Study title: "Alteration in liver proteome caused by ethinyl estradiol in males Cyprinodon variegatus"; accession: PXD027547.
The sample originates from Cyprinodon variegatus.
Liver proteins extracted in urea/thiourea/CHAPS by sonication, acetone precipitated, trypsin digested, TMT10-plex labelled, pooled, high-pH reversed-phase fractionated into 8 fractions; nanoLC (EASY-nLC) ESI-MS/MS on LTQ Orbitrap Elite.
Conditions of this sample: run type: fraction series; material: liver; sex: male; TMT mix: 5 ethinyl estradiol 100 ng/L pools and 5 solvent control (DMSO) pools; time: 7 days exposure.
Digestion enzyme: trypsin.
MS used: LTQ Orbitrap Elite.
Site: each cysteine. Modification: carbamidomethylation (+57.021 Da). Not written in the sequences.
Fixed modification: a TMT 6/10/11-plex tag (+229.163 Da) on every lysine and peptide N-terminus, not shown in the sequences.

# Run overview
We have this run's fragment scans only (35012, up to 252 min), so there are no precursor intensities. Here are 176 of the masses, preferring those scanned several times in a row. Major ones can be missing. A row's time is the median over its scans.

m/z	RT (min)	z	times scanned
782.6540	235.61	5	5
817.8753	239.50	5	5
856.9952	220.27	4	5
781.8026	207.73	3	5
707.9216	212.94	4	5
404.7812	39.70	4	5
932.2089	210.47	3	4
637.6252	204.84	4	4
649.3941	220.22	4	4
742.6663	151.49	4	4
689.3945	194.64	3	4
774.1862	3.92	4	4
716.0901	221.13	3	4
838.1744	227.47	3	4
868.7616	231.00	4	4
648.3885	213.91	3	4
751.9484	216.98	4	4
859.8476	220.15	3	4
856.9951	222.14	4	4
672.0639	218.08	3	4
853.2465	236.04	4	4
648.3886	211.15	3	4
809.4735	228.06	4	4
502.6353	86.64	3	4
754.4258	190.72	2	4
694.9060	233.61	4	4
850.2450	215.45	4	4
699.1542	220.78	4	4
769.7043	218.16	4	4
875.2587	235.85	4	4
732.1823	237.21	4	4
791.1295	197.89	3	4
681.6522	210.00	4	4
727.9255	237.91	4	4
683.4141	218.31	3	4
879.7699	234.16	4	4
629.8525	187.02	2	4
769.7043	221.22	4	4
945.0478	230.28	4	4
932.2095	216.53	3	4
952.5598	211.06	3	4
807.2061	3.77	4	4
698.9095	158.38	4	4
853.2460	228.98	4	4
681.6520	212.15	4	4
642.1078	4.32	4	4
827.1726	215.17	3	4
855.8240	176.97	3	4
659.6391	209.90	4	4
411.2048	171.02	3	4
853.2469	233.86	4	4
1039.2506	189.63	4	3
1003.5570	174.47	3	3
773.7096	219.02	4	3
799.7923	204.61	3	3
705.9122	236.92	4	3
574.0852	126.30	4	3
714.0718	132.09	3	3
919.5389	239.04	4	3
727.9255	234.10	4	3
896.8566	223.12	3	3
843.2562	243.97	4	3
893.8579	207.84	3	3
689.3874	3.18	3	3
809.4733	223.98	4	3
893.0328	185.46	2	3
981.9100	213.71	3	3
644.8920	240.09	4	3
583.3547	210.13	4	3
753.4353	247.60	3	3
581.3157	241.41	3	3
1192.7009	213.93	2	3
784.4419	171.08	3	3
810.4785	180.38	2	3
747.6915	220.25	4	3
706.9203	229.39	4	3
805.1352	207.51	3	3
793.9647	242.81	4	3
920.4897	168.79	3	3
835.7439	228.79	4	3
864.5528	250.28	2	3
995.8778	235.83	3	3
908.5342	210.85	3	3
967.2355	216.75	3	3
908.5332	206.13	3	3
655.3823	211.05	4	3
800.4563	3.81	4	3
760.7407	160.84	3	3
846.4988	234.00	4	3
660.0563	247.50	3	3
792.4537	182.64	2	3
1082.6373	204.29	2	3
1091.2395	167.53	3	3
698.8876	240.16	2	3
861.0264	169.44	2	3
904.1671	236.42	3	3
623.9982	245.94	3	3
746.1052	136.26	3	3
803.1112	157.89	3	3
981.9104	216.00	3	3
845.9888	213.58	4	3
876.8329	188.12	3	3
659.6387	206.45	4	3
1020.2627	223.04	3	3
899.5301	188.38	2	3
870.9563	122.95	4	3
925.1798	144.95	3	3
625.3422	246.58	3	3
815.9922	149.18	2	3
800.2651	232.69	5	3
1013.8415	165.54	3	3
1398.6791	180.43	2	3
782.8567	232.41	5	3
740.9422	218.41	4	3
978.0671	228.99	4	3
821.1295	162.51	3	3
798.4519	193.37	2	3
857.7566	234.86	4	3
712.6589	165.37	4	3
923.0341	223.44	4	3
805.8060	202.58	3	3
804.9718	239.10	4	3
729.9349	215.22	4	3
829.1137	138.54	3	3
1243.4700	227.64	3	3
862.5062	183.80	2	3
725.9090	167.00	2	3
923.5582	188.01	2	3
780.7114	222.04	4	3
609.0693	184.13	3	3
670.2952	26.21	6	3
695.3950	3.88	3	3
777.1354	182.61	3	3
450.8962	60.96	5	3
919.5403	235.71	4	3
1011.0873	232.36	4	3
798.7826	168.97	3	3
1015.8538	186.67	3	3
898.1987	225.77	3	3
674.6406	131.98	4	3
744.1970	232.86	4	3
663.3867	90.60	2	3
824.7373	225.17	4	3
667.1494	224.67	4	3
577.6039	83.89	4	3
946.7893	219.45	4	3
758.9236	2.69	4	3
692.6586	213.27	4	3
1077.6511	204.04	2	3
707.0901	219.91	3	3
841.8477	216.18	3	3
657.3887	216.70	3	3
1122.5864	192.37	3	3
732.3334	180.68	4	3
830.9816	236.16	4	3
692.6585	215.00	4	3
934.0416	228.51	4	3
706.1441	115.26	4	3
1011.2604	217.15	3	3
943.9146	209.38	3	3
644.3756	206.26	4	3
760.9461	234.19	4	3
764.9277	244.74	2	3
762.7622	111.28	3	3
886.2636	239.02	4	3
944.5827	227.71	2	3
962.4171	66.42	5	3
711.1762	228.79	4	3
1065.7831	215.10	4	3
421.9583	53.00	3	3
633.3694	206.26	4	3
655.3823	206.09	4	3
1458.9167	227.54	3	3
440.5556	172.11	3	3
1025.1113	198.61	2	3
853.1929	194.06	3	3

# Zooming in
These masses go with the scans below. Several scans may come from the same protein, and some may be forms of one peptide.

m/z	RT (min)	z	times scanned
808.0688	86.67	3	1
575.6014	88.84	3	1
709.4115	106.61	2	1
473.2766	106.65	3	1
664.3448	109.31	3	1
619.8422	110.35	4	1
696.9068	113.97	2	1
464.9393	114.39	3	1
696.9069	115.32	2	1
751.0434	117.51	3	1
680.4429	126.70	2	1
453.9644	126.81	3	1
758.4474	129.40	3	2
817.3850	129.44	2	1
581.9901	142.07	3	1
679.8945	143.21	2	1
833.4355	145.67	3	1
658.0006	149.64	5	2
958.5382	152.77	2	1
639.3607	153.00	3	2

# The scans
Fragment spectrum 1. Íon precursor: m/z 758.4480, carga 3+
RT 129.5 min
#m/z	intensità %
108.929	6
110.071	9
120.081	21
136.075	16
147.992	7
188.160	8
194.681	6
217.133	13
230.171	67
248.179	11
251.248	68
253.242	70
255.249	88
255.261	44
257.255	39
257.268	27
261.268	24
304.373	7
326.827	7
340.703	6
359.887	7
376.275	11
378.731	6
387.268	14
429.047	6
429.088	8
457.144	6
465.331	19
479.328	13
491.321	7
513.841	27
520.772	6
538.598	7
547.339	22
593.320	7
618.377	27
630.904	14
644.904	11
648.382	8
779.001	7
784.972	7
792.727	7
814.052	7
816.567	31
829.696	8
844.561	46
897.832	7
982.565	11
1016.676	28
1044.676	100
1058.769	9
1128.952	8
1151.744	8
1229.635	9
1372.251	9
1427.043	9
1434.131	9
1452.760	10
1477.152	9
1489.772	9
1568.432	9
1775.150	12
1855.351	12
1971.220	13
Top candidate: KVSALSPFFGYAGNK
Assignment confidence: near certain
Peak labels:
376.275,y(1)
547.339,y(3)
618.377,y(4)
1229.635,y(9)
387.268,b(3)++
844.561,b(4)
479.328,b(5)++
1044.676,b(6)
644.904,b(8)++
513.841,b(6)-H2O++
816.567,a(4)
120.081,immonium F
136.075,immonium Y
230.171,tag ion

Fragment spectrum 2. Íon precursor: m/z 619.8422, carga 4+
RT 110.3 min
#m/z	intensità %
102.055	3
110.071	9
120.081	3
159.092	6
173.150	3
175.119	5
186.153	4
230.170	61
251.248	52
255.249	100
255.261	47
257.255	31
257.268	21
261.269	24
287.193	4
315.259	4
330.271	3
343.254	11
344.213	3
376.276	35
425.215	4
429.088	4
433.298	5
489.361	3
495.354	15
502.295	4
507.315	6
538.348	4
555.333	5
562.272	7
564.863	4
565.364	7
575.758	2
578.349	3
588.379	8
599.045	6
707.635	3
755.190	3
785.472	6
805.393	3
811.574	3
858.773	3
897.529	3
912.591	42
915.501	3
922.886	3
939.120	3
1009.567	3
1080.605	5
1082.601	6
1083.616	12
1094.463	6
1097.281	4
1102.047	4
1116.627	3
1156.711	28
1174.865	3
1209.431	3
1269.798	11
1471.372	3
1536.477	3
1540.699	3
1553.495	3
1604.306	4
Top candidate: IPDKPFIICEGSVHSYR
Assignment confidence: near certain
Peak labels:
175.119,y(1)
425.215,y(3)
562.272,y(4)
805.393,y(7)
1094.463,y(9)
343.254,b(1)
555.333,b(3)
912.591,b(4)
1156.711,b(6)
1269.798,b(7)
315.259,a(1)
102.055,immonium E
110.071,immonium H
120.081,immonium F
230.170,tag ion

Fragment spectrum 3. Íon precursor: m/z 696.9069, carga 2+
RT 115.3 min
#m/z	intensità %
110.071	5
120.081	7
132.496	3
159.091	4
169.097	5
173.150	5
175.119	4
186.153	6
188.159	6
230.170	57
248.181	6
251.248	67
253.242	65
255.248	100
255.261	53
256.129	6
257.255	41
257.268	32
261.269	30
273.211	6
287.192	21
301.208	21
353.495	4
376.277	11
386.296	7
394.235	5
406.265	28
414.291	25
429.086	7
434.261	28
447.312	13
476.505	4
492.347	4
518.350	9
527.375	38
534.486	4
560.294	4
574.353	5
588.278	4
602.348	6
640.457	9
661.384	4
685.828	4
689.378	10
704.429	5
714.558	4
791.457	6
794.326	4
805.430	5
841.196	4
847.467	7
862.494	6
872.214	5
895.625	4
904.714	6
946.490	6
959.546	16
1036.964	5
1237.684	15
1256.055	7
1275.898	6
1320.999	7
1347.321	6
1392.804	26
Top candidate: GFPASWAAK
Assignment confidence: near certain
Peak labels:
376.277,y(1)
447.312,y(2)
518.350,y(3)
704.429,y(4)
791.457,y(5)
862.494,y(6)
959.546,y(7)
287.192,b(1)
434.261,b(2)
602.348,b(4)
689.378,b(5)
946.490,b(7)
406.265,a(2)
574.353,a(4)
661.384,a(5)
1392.804,prec
120.081,immonium F
159.091,immonium W
230.170,tag ion

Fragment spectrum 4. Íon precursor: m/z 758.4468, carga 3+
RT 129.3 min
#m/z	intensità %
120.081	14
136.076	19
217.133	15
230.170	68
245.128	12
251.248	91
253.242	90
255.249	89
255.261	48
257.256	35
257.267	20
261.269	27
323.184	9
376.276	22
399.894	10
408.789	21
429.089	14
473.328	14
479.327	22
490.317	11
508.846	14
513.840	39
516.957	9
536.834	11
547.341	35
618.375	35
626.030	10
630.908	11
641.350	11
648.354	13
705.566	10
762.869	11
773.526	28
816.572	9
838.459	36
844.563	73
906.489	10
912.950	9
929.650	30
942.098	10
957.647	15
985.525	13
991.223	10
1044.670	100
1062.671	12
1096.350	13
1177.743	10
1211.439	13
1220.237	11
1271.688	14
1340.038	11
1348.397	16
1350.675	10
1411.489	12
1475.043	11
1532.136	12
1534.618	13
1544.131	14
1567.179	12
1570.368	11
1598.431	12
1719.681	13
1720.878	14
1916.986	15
Same precursor as scan 1 and at about the same time. Recurring here: scan 1's b(4), b(5)++, b(6), y(1), y(3) and y(4).
Top candidate: KVSALSPFFGYAGNK
Assignment confidence: near certain
Peak labels:
376.276,y(1)
490.317,y(2)
547.341,y(3)
618.375,y(4)
838.459,y(6)
985.525,y(7)
773.526,b(3)
844.563,b(4)
957.647,b(5)
479.327,b(5)++
1044.670,b(6)
513.840,b(6)-H2O++
816.572,a(4)
929.650,a(5)
120.081,immonium F
136.076,immonium Y
230.170,tag ion

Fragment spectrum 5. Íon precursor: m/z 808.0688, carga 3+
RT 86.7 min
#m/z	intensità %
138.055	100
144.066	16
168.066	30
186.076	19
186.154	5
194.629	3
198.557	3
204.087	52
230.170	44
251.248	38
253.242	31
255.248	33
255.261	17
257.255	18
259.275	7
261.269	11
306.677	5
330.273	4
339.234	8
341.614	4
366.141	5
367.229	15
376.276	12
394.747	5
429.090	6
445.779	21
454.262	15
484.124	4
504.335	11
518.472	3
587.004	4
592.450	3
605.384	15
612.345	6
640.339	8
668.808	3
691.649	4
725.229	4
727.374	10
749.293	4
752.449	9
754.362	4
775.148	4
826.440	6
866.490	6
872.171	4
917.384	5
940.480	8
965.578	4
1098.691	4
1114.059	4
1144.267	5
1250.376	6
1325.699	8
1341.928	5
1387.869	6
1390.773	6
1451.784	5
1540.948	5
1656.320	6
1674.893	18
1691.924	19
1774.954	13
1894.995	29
Top candidate: HSWSVN(HexNAc2Hex2)FTQK
Assignment confidence: very likely
Peak labels:
376.276,y(1)
504.335,y(2)
605.384,y(3)
752.449,y(4)
866.490,y(5)
1325.699,y(9)
367.229,b(1)
454.262,b(2)
640.339,b(3)
727.374,b(4)
826.440,b(5)
940.480,b(6)
339.234,a(1)
612.345,a(3)
138.055,HexNAc fragment
144.066,HexNAc fragment
168.066,HexNAc-2H2O
186.076,HexNAc-H2O
204.087,HexNAc
366.141,HexHexNAc
1691.924,Y0
1894.995,Y1
230.170,tag ion

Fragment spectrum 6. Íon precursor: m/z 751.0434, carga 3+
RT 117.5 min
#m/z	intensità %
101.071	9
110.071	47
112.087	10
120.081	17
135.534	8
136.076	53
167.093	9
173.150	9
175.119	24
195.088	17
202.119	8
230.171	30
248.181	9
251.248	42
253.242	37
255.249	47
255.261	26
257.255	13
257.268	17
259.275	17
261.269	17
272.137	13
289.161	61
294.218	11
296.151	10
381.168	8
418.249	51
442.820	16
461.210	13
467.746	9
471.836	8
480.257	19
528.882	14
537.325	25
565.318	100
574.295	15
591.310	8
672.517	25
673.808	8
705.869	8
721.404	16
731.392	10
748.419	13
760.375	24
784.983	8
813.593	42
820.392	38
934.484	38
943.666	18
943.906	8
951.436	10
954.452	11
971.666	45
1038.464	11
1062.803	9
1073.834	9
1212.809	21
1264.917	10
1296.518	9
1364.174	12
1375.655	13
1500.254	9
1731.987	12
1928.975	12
Top candidate: STFPSQGLYSGHWLGDNR
Assignment confidence: near certain
Peak labels:
175.119,y(1)
289.161,y(2)
461.210,y(4)
574.295,y(5)
760.375,y(6)
954.452,y(8)
418.249,b(2)
565.318,b(3)
934.484,b(7)
272.137,y(2)-NH3
731.392,b(5)-H2O
537.325,a(3)
381.168,GHW internal
101.071,immonium Q
110.071,immonium H
112.087,immonium R-NH3
120.081,immonium F
136.076,immonium Y
230.171,tag ion

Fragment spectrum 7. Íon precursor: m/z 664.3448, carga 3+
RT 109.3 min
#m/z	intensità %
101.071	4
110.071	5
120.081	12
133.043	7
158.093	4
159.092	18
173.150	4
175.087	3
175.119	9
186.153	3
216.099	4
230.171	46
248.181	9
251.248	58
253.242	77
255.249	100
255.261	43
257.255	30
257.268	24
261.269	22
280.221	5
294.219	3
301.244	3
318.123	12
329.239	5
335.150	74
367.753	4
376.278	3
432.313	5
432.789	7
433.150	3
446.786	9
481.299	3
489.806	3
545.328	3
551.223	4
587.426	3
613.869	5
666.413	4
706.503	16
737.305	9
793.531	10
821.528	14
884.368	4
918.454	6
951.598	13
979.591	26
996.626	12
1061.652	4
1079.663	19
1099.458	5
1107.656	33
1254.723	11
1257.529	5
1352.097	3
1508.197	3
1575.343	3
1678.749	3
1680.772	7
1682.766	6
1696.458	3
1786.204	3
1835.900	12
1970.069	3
Top candidate: KFSASQFWTDCR
Assignment confidence: near certain
Peak labels:
175.119,y(1)
335.150,y(2)
551.223,y(4)
737.305,y(5)
884.368,y(6)
1099.458,y(8)
1257.529,y(10)
587.426,b(1)
294.219,b(1)++
367.753,b(2)++
821.528,b(3)
446.786,b(4)++
979.591,b(5)
1107.656,b(6)
1254.723,b(7)
158.093,y(1)-NH3
318.123,y(2)-NH3
433.150,y(3)-NH3
481.299,b(5)-H2O++
545.328,b(6)-H2O++
706.503,a(2)
793.531,a(3)
951.598,a(5)
1079.663,a(6)
101.071,immonium Q
120.081,immonium F
133.043,immonium C(cam)
159.092,immonium W
230.171,tag ion

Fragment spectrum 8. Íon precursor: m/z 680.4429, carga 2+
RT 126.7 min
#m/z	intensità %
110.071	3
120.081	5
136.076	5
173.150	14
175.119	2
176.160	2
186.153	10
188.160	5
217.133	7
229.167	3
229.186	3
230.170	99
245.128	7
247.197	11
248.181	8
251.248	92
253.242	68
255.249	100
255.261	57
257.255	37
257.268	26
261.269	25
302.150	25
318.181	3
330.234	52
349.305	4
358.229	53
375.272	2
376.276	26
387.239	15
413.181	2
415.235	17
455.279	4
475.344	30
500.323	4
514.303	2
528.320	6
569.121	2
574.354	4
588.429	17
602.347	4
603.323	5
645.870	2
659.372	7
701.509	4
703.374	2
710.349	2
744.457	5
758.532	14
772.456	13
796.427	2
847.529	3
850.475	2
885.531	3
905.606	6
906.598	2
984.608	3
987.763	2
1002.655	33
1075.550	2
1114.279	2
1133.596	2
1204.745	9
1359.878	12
Top candidate: QPFGLIVK
Assignment confidence: near certain
Peak labels:
376.276,y(1)
475.344,y(2)
588.429,y(3)
701.509,y(4)
758.532,y(5)
905.606,y(6)
1002.655,y(7)
358.229,b(1)
455.279,b(2)
602.347,b(3)
659.372,b(4)
772.456,b(5)
984.608,b(7)
330.234,a(1)
574.354,a(3)
744.457,a(5)
1359.878,prec
302.150,PFG internal
318.181,FGL internal
415.235,PFGL internal
528.320,PFGLI internal
120.081,immonium F
230.170,tag ion

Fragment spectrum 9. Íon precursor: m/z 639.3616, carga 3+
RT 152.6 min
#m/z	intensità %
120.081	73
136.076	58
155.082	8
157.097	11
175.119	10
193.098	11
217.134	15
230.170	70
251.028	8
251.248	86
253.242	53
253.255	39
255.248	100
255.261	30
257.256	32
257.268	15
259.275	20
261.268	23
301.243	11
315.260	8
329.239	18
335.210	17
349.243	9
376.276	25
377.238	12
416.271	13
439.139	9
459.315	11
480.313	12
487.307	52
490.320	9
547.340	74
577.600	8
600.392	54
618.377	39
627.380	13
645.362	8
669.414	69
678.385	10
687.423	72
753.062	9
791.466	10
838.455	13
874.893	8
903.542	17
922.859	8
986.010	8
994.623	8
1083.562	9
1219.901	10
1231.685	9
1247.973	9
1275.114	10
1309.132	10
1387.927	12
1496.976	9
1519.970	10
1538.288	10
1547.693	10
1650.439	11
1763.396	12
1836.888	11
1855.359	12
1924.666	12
Against scan 4, the neutral mass is about 357.26 Da lighter. The peaks in common include scan 4's y(1), y(2), y(3), y(4) and y(6). Shifted by that mass: that scan's b(3) to 416.271 (b(2) here), b(4) to 487.307 (b(3) here), b(5) to 600.392 (b(4) here), b(6) to 687.423 (b(5) here).
Top candidate: VSALSPFFGYAGNK
Assignment confidence: near certain
Peak labels:
376.276,y(1)
490.320,y(2)
547.340,y(3)
618.377,y(4)
838.455,y(6)
329.239,b(1)
416.271,b(2)
487.307,b(3)
600.392,b(4)
687.423,b(5)
669.414,b(5)-H2O
301.243,a(1)
459.315,a(3)
120.081,immonium F
136.076,immonium Y
230.170,tag ion

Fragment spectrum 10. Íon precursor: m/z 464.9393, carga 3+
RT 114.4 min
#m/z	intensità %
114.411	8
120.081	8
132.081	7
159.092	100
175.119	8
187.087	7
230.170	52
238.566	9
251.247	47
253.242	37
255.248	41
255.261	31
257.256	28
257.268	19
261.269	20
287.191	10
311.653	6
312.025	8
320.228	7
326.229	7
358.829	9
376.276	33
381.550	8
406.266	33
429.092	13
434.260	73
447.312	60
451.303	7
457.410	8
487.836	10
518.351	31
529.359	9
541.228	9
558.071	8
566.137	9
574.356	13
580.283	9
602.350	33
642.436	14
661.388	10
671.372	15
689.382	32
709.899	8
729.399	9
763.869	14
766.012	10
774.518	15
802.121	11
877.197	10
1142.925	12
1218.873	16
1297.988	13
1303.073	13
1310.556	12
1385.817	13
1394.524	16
Same neutral mass as scan 3, at another charge. Recurring here: scan 3's b(1), b(2), b(4), b(5), y(1), y(2) and y(3).
Top candidate: GFPASWAAK
Assignment confidence: near certain
Peak labels:
376.276,y(1)
447.312,y(2)
518.351,y(3)
287.191,b(1)
434.260,b(2)
602.350,b(4)
689.382,b(5)
671.372,b(5)-H2O
406.266,a(2)
574.356,a(4)
661.388,a(5)
120.081,immonium F
159.092,immonium W
230.170,tag ion

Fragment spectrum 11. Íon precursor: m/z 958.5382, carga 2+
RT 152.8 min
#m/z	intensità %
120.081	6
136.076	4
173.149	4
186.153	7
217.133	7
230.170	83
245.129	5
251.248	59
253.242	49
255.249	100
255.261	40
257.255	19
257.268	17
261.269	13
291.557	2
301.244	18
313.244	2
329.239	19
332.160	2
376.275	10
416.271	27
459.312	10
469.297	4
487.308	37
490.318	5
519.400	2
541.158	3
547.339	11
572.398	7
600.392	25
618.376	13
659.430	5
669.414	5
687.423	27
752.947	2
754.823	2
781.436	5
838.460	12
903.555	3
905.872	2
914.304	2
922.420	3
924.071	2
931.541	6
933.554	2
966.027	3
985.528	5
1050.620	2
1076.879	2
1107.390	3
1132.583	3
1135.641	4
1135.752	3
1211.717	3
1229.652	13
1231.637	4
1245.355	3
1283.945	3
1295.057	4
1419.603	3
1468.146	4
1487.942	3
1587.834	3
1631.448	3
Same neutral mass as scan 9, in a different charge state and at about the same time. Shared peaks include that scan's b(3), b(4), b(5), y(1), y(2), y(3), y(4) and y(6).
Top candidate: VSALSPFFGYAGNK
Assignment confidence: near certain
Peak labels:
376.275,y(1)
490.318,y(2)
547.339,y(3)
618.376,y(4)
781.436,y(5)
838.460,y(6)
985.528,y(7)
1229.652,y(9)
1587.834,y(13)
329.239,b(1)
416.271,b(2)
487.308,b(3)
600.392,b(4)
687.423,b(5)
931.541,b(7)
1135.641,b(9)
469.297,b(3)-H2O
669.414,b(5)-H2O
301.244,a(1)
459.312,a(3)
572.398,a(4)
659.430,a(5)
903.555,a(7)
332.160,SPF internal
120.081,immonium F
136.076,immonium Y
230.170,tag ion

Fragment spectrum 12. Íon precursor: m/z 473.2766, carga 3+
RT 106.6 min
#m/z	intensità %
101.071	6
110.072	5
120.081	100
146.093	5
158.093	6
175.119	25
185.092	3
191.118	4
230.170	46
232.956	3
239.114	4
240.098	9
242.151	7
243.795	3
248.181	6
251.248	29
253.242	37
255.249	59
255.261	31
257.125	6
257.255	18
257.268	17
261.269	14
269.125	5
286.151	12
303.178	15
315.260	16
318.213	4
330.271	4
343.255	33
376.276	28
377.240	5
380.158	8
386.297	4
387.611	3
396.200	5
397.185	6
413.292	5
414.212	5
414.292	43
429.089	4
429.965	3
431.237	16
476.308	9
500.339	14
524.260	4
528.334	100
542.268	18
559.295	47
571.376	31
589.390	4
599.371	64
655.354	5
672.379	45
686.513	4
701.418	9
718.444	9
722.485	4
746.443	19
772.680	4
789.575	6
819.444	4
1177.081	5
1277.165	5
Top candidate: LANAFLQQQR
Assignment confidence: near certain
Peak labels:
175.119,y(1)
303.178,y(2)
431.237,y(3)
559.295,y(4)
672.379,y(5)
819.444,y(6)
343.255,b(1)
414.292,b(2)
528.334,b(3)
599.371,b(4)
746.443,b(5)
158.093,y(1)-NH3
286.151,y(2)-NH3
414.212,y(3)-NH3
542.268,y(4)-NH3
655.354,y(5)-NH3
315.260,a(1)
386.297,a(2)
500.339,a(3)
571.376,a(4)
718.444,a(5)
242.151,LQ internal
257.125,QQ internal
101.071,immonium Q
120.081,immonium F
230.170,tag ion

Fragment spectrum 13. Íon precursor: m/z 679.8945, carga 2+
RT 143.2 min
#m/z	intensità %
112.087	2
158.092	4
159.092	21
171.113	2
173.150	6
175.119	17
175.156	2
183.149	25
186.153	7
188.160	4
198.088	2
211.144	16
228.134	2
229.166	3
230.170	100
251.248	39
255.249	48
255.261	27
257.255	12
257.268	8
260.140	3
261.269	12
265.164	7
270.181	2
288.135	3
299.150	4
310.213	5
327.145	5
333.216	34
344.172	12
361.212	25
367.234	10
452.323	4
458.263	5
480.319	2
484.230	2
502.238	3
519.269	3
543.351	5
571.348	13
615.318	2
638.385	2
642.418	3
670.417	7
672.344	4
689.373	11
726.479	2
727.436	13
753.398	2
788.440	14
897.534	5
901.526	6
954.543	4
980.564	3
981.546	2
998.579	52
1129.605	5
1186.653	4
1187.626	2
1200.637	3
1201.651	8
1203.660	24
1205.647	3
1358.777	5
Top candidate: MPIVGLGTWR
Assignment confidence: near certain
Peak labels:
175.119,y(1)
519.269,y(4)
689.373,y(6)
788.440,y(7)
901.526,y(8)
361.212,b(1)
458.263,b(2)
571.348,b(3)
670.417,b(4)
727.436,b(5)
158.092,y(1)-NH3
344.172,y(2)-NH3
502.238,y(4)-NH3
672.344,y(6)-NH3
981.546,y(9)-NH3
333.216,a(1)
543.351,a(3)
642.418,a(4)
1358.777,prec
228.134,GLG internal
270.181,IVG internal
310.213,PIV internal
367.234,PIVG internal
480.319,PIVGL internal
112.087,immonium R-NH3
159.092,immonium W
230.170,tag ion

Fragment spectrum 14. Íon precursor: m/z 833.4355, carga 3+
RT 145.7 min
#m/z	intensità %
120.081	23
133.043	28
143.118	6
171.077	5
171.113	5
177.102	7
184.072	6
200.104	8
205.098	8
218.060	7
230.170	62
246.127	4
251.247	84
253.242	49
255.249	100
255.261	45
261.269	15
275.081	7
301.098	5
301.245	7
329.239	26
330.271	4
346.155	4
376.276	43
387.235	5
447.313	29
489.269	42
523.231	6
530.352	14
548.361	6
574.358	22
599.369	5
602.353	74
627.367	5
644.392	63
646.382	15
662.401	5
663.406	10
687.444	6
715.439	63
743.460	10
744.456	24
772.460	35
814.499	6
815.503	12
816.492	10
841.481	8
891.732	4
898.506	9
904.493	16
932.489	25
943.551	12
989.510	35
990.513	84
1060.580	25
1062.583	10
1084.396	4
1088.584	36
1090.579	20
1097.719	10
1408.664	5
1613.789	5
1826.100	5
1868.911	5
Top candidate: none found

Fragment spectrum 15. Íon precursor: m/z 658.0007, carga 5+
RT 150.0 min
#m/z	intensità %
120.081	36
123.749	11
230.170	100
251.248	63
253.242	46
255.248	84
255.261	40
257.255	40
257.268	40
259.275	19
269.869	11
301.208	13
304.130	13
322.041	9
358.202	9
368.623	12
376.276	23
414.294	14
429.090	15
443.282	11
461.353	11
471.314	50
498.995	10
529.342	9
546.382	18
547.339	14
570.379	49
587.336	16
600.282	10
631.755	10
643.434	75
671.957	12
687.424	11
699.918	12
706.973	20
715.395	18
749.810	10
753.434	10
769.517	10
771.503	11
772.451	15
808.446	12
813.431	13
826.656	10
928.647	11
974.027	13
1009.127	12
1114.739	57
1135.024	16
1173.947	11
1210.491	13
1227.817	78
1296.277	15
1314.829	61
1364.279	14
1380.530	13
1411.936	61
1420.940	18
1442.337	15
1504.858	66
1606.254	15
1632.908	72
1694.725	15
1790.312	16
Top candidate: AIGVSNFNKDQIEAILNKPGLK
Assignment confidence: near certain
Peak labels:
376.276,y(1)
546.382,y(3)
643.434,y(4)
1114.739,y(6)
1227.817,y(7)
1411.936,y(9)
301.208,b(1)
414.294,b(2)
471.314,b(3)
570.379,b(4)
1504.858,b(10)
1632.908,b(11)
753.434,b(6)-H2O
808.446,b(11)-NH3++
587.336,NKD internal
715.395,NKDQ internal
120.081,immonium F
230.170,tag ion

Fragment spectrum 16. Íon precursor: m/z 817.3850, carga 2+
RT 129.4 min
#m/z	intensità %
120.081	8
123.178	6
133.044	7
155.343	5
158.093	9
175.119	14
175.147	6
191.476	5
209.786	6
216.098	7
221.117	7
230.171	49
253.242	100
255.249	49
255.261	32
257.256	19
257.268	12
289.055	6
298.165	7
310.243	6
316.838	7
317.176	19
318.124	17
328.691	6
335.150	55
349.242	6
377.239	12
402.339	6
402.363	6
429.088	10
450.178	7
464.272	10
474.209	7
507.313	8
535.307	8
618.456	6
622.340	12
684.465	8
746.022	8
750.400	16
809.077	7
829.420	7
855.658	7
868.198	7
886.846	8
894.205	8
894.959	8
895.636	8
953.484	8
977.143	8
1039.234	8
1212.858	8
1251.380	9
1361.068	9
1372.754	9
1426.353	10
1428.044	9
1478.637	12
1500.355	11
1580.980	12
Against scan 7, the neutral mass is about 357.26 Da lighter. The peaks in common include that scan's y(1) and y(2). Moved by the same mass: scan 7's b(3) to 464.272 (b(2) here), b(5) to 622.340 (b(4) here), b(6) to 750.400 (b(5) here).
Top candidate: FSASQFWTDCR
Assignment confidence: near certain
Peak labels:
175.119,y(1)
335.150,y(2)
450.178,y(3)
377.239,b(1)
464.272,b(2)
535.307,b(3)
622.340,b(4)
750.400,b(5)
158.093,y(1)-NH3
318.124,y(2)-NH3
349.242,a(1)
507.313,a(3)
120.081,immonium F
133.044,immonium C(cam)
230.171,tag ion

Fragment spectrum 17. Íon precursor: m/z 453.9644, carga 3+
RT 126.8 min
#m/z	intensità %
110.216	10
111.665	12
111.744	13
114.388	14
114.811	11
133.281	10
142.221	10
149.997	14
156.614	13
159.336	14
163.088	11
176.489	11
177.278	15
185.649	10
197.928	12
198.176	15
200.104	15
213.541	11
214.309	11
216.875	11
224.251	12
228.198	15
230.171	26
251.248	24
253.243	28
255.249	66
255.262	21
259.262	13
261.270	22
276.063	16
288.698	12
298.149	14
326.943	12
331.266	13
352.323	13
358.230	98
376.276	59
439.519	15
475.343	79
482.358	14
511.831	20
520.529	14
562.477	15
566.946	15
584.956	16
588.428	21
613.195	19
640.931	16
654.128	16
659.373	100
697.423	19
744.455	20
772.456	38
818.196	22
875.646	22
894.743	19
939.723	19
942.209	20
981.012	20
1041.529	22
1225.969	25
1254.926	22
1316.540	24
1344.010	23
Same neutral mass as scan 8, at another charge and at about the same time. The peaks in common include that scan's b(1), b(4), b(5), y(1), y(2) and y(3).
Top candidate: QPFGLIVK
Assignment confidence: near certain
Peak labels:
376.276,y(1)
475.343,y(2)
588.428,y(3)
358.230,b(1)
659.373,b(4)
772.456,b(5)
230.171,tag ion

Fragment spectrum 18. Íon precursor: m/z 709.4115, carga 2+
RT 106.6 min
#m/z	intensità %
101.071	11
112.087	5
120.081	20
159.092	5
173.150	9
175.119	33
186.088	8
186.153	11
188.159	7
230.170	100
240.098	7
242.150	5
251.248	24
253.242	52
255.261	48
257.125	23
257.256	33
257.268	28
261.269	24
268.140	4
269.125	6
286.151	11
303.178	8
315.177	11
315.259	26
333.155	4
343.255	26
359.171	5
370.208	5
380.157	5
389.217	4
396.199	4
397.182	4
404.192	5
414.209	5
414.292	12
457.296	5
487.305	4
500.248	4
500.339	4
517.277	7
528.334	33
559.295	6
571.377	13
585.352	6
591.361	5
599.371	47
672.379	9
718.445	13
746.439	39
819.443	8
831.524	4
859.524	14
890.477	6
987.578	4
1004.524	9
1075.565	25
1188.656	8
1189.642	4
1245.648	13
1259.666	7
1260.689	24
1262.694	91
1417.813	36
The same neutral mass as scan 12, at another charge and at about the same time. Shared peaks include scan 12's b(3), b(4), b(5), y(1), y(2), y(4), y(5) and y(6).
Top candidate: LANAFLQQQR
Assignment confidence: near certain
Peak labels:
175.119,y(1)
303.178,y(2)
559.295,y(4)
672.379,y(5)
819.443,y(6)
890.477,y(7)
1004.524,y(8)
1075.565,y(9)
343.255,b(1)
414.292,b(2)
528.334,b(3)
599.371,b(4)
746.439,b(5)
859.524,b(6)
987.578,b(7)
286.151,y(2)-NH3
414.209,y(3)-NH3
315.259,a(1)
500.339,a(3)
571.377,a(4)
718.445,a(5)
831.524,a(6)
1417.813,prec
257.125,ANA internal
333.155,NAF internal
370.208,LQQ internal
389.217,FLQ internal
404.192,ANAF internal
517.277,FLQQ internal
101.071,immonium Q
112.087,immonium R-NH3
120.081,immonium F
230.170,tag ion

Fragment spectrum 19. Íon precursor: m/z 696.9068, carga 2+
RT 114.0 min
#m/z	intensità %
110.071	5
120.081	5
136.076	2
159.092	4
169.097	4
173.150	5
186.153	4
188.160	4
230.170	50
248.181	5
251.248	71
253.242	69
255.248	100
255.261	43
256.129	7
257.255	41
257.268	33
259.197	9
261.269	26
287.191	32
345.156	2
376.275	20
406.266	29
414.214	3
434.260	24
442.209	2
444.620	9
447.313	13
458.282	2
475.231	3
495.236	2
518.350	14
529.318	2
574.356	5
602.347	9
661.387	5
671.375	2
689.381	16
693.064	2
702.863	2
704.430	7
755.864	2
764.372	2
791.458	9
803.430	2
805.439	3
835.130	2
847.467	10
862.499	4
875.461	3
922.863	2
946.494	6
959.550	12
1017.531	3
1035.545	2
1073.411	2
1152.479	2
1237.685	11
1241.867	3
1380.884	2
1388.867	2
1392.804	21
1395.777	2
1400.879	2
The same precursor as scan 3. The peaks in common include that scan's b(7), y(1), y(2), y(3), y(4), y(5), y(6) and y(7).
Top candidate: GFPASWAAK
Assignment confidence: near certain
Peak labels:
376.275,y(1)
447.313,y(2)
518.350,y(3)
704.430,y(4)
791.458,y(5)
862.499,y(6)
959.550,y(7)
287.191,b(1)
434.260,b(2)
602.347,b(4)
689.381,b(5)
875.461,b(6)
946.494,b(7)
1017.531,b(8)
671.375,b(5)-H2O
259.197,a(1)
406.266,a(2)
574.356,a(4)
661.387,a(5)
847.467,a(6)
1392.804,prec
256.129,PAS internal
345.156,ASW internal
442.209,PASW internal
120.081,immonium F
159.092,immonium W
230.170,tag ion

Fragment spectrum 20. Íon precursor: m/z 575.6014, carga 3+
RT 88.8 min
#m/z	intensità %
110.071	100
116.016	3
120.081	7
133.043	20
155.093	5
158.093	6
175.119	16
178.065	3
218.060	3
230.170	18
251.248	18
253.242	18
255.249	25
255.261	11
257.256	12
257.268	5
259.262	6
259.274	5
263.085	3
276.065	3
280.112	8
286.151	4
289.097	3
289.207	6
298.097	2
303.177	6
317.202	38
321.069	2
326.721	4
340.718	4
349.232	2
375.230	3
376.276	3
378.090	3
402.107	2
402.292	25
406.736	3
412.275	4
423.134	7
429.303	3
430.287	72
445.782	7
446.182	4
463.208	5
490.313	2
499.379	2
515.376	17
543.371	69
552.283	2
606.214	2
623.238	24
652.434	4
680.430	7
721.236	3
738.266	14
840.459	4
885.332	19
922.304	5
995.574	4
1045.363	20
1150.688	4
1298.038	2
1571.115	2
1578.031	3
Top candidate: SLLHCFDCCGAR
Assignment confidence: near certain
Peak labels:
175.119,y(1)
303.177,y(3)
463.208,y(4)
623.238,y(5)
738.266,y(6)
885.332,y(7)
1045.363,y(8)
317.202,b(1)
430.287,b(2)
543.371,b(3)
680.430,b(4)
340.718,b(4)++
840.459,b(5)
158.093,y(1)-NH3
286.151,y(3)-NH3
446.182,y(4)-NH3
606.214,y(5)-NH3
721.236,y(6)-NH3
412.275,b(2)-H2O
289.207,a(1)
402.292,a(2)
515.376,a(3)
652.434,a(4)
218.060,CG internal
276.065,DC internal
289.097,CGA internal
298.097,HC internal
321.069,CC internal
378.090,CCG internal
423.134,CFD internal
110.071,immonium H
120.081,immonium F
133.043,immonium C(cam)
230.170,tag ion

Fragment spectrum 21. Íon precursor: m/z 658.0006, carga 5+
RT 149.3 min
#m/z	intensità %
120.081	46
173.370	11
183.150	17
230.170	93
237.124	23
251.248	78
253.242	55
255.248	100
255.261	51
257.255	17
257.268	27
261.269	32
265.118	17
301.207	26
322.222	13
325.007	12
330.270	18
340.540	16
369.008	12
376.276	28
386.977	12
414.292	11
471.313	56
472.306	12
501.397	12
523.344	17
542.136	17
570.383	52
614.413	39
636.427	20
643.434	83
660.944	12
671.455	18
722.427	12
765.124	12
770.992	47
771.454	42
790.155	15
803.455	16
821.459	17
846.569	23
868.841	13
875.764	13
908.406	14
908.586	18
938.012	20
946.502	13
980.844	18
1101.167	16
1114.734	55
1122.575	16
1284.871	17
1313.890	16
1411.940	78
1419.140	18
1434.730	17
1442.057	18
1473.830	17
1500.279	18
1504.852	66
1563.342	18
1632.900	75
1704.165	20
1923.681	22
Same precursor as scan 15. The peaks in common include scan 15's b(3), b(4), b(10), b(11), y(1), y(4), y(6) and y(9).
Top candidate: AIGVSNFNKDQIEAILNKPGLK
Assignment confidence: near certain
Peak labels:
376.276,y(1)
643.434,y(4)
322.222,y(4)++
1114.734,y(6)
614.413,y(7)++
1411.940,y(9)
770.992,y(10)++
790.155,y(15)+++
301.207,b(1)
414.292,b(2)
471.313,b(3)
570.383,b(4)
771.454,b(6)
1504.852,b(10)
1632.900,b(11)
472.306,NK internal
120.081,immonium F
230.170,tag ion

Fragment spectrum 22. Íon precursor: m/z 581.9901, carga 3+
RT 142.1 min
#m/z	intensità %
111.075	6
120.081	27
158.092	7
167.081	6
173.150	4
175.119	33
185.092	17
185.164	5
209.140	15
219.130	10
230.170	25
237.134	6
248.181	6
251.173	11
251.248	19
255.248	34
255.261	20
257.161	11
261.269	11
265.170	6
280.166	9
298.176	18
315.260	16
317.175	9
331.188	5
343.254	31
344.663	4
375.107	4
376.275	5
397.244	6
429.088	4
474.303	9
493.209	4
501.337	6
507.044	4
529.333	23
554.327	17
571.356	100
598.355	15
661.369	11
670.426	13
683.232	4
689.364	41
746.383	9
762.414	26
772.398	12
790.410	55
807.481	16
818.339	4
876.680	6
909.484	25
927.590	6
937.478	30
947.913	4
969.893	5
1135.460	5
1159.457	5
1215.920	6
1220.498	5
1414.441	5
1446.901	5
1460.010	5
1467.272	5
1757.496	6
Top candidate: LWCTFHVPSLVR
Assignment confidence: near certain
Peak labels:
175.119,y(1)
474.303,y(4)
571.356,y(5)
670.426,y(6)
807.481,y(7)
343.254,b(1)
529.333,b(2)
689.364,b(3)
790.410,b(4)
937.478,b(5)
158.092,y(1)-NH3
257.161,y(2)-NH3
554.327,y(5)-NH3
772.398,b(4)-H2O
315.260,a(1)
501.337,a(2)
661.369,a(3)
762.414,a(4)
909.484,a(5)
167.081,PS-H2O internal
185.092,PS internal
209.140,HV-CO internal
237.134,HV internal
280.166,PSL-H2O internal
298.176,PSL internal
397.244,VPSL internal
120.081,immonium F
230.170,tag ion

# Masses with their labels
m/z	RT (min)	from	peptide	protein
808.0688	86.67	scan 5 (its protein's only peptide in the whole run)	HSWSVN(HexNAc2Hex2)FTQK	Lysosomal-associated membrane protein 2 (A0A3Q2CFV5) (rests on one peptide)
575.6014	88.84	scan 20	SLLHCFDCCGAR	long-chain-fatty-acid--CoA ligase (A0A3Q2E6S1)
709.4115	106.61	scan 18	LANAFLQQQR	long-chain-fatty-acid--CoA ligase (A0A3Q2E6S1)
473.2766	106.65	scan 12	LANAFLQQQR	long-chain-fatty-acid--CoA ligase (A0A3Q2E6S1)
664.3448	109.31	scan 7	KFSASQFWTDCR	long-chain-fatty-acid--CoA ligase (A0A3Q2E6S1)
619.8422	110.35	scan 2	IPDKPFIICEGSVHSYR	long-chain-fatty-acid--CoA ligase (A0A3Q2E6S1)
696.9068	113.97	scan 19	GFPASWAAK	aldose reductase (A0A3Q2FHM3)
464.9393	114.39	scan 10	GFPASWAAK	aldose reductase (A0A3Q2FHM3)
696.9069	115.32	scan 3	GFPASWAAK	aldose reductase (A0A3Q2FHM3)
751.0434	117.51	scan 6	STFPSQGLYSGHWLGDNR	Alpha glucosidase 2 (A0A3Q2D1K1)
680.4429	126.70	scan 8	QPFGLIVK	Alpha glucosidase 2 (A0A3Q2D1K1)
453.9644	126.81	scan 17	QPFGLIVK	Alpha glucosidase 2 (A0A3Q2D1K1)
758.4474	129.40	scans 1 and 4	KVSALSPFFGYAGNK	long-chain-fatty-acid--CoA ligase (A0A3Q2E6S1)
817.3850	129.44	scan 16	FSASQFWTDCR	long-chain-fatty-acid--CoA ligase (A0A3Q2E6S1)
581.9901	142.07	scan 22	LWCTFHVPSLVR	aldose reductase (A0A3Q2FHM3)
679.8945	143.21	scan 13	MPIVGLGTWR	aldose reductase (A0A3Q2FHM3)
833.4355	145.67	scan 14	unknown	-
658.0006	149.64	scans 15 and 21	AIGVSNFNKDQIEAILNKPGLK	aldose reductase (A0A3Q2FHM3)
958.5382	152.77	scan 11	VSALSPFFGYAGNK	long-chain-fatty-acid--CoA ligase (A0A3Q2E6S1)
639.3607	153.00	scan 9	VSALSPFFGYAGNK	long-chain-fatty-acid--CoA ligase (A0A3Q2E6S1)

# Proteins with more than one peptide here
- Scans 1, 2, 4, 7, 9, 11, 12, 16, 18 and 20: 7 peptides of long-chain-fatty-acid--CoA ligase (A0A3Q2E6S1). These scans cover residues 75-91, 100-109, 153-164, 302-313 and 439-453 of its 631 residues.
- Scans 3, 10, 13, 15, 19, 21 and 22: 4 peptides of aldose reductase (A0A3Q2FHM3). These scans cover residues 13-22, 79-90, 156-177 and 298-306 of its 316 residues.
- Scans 6, 8 and 17: 2 peptides of Alpha glucosidase 2 (A0A3Q2D1K1). These scans cover residues 253-260 and 638-655 of its 971 residues.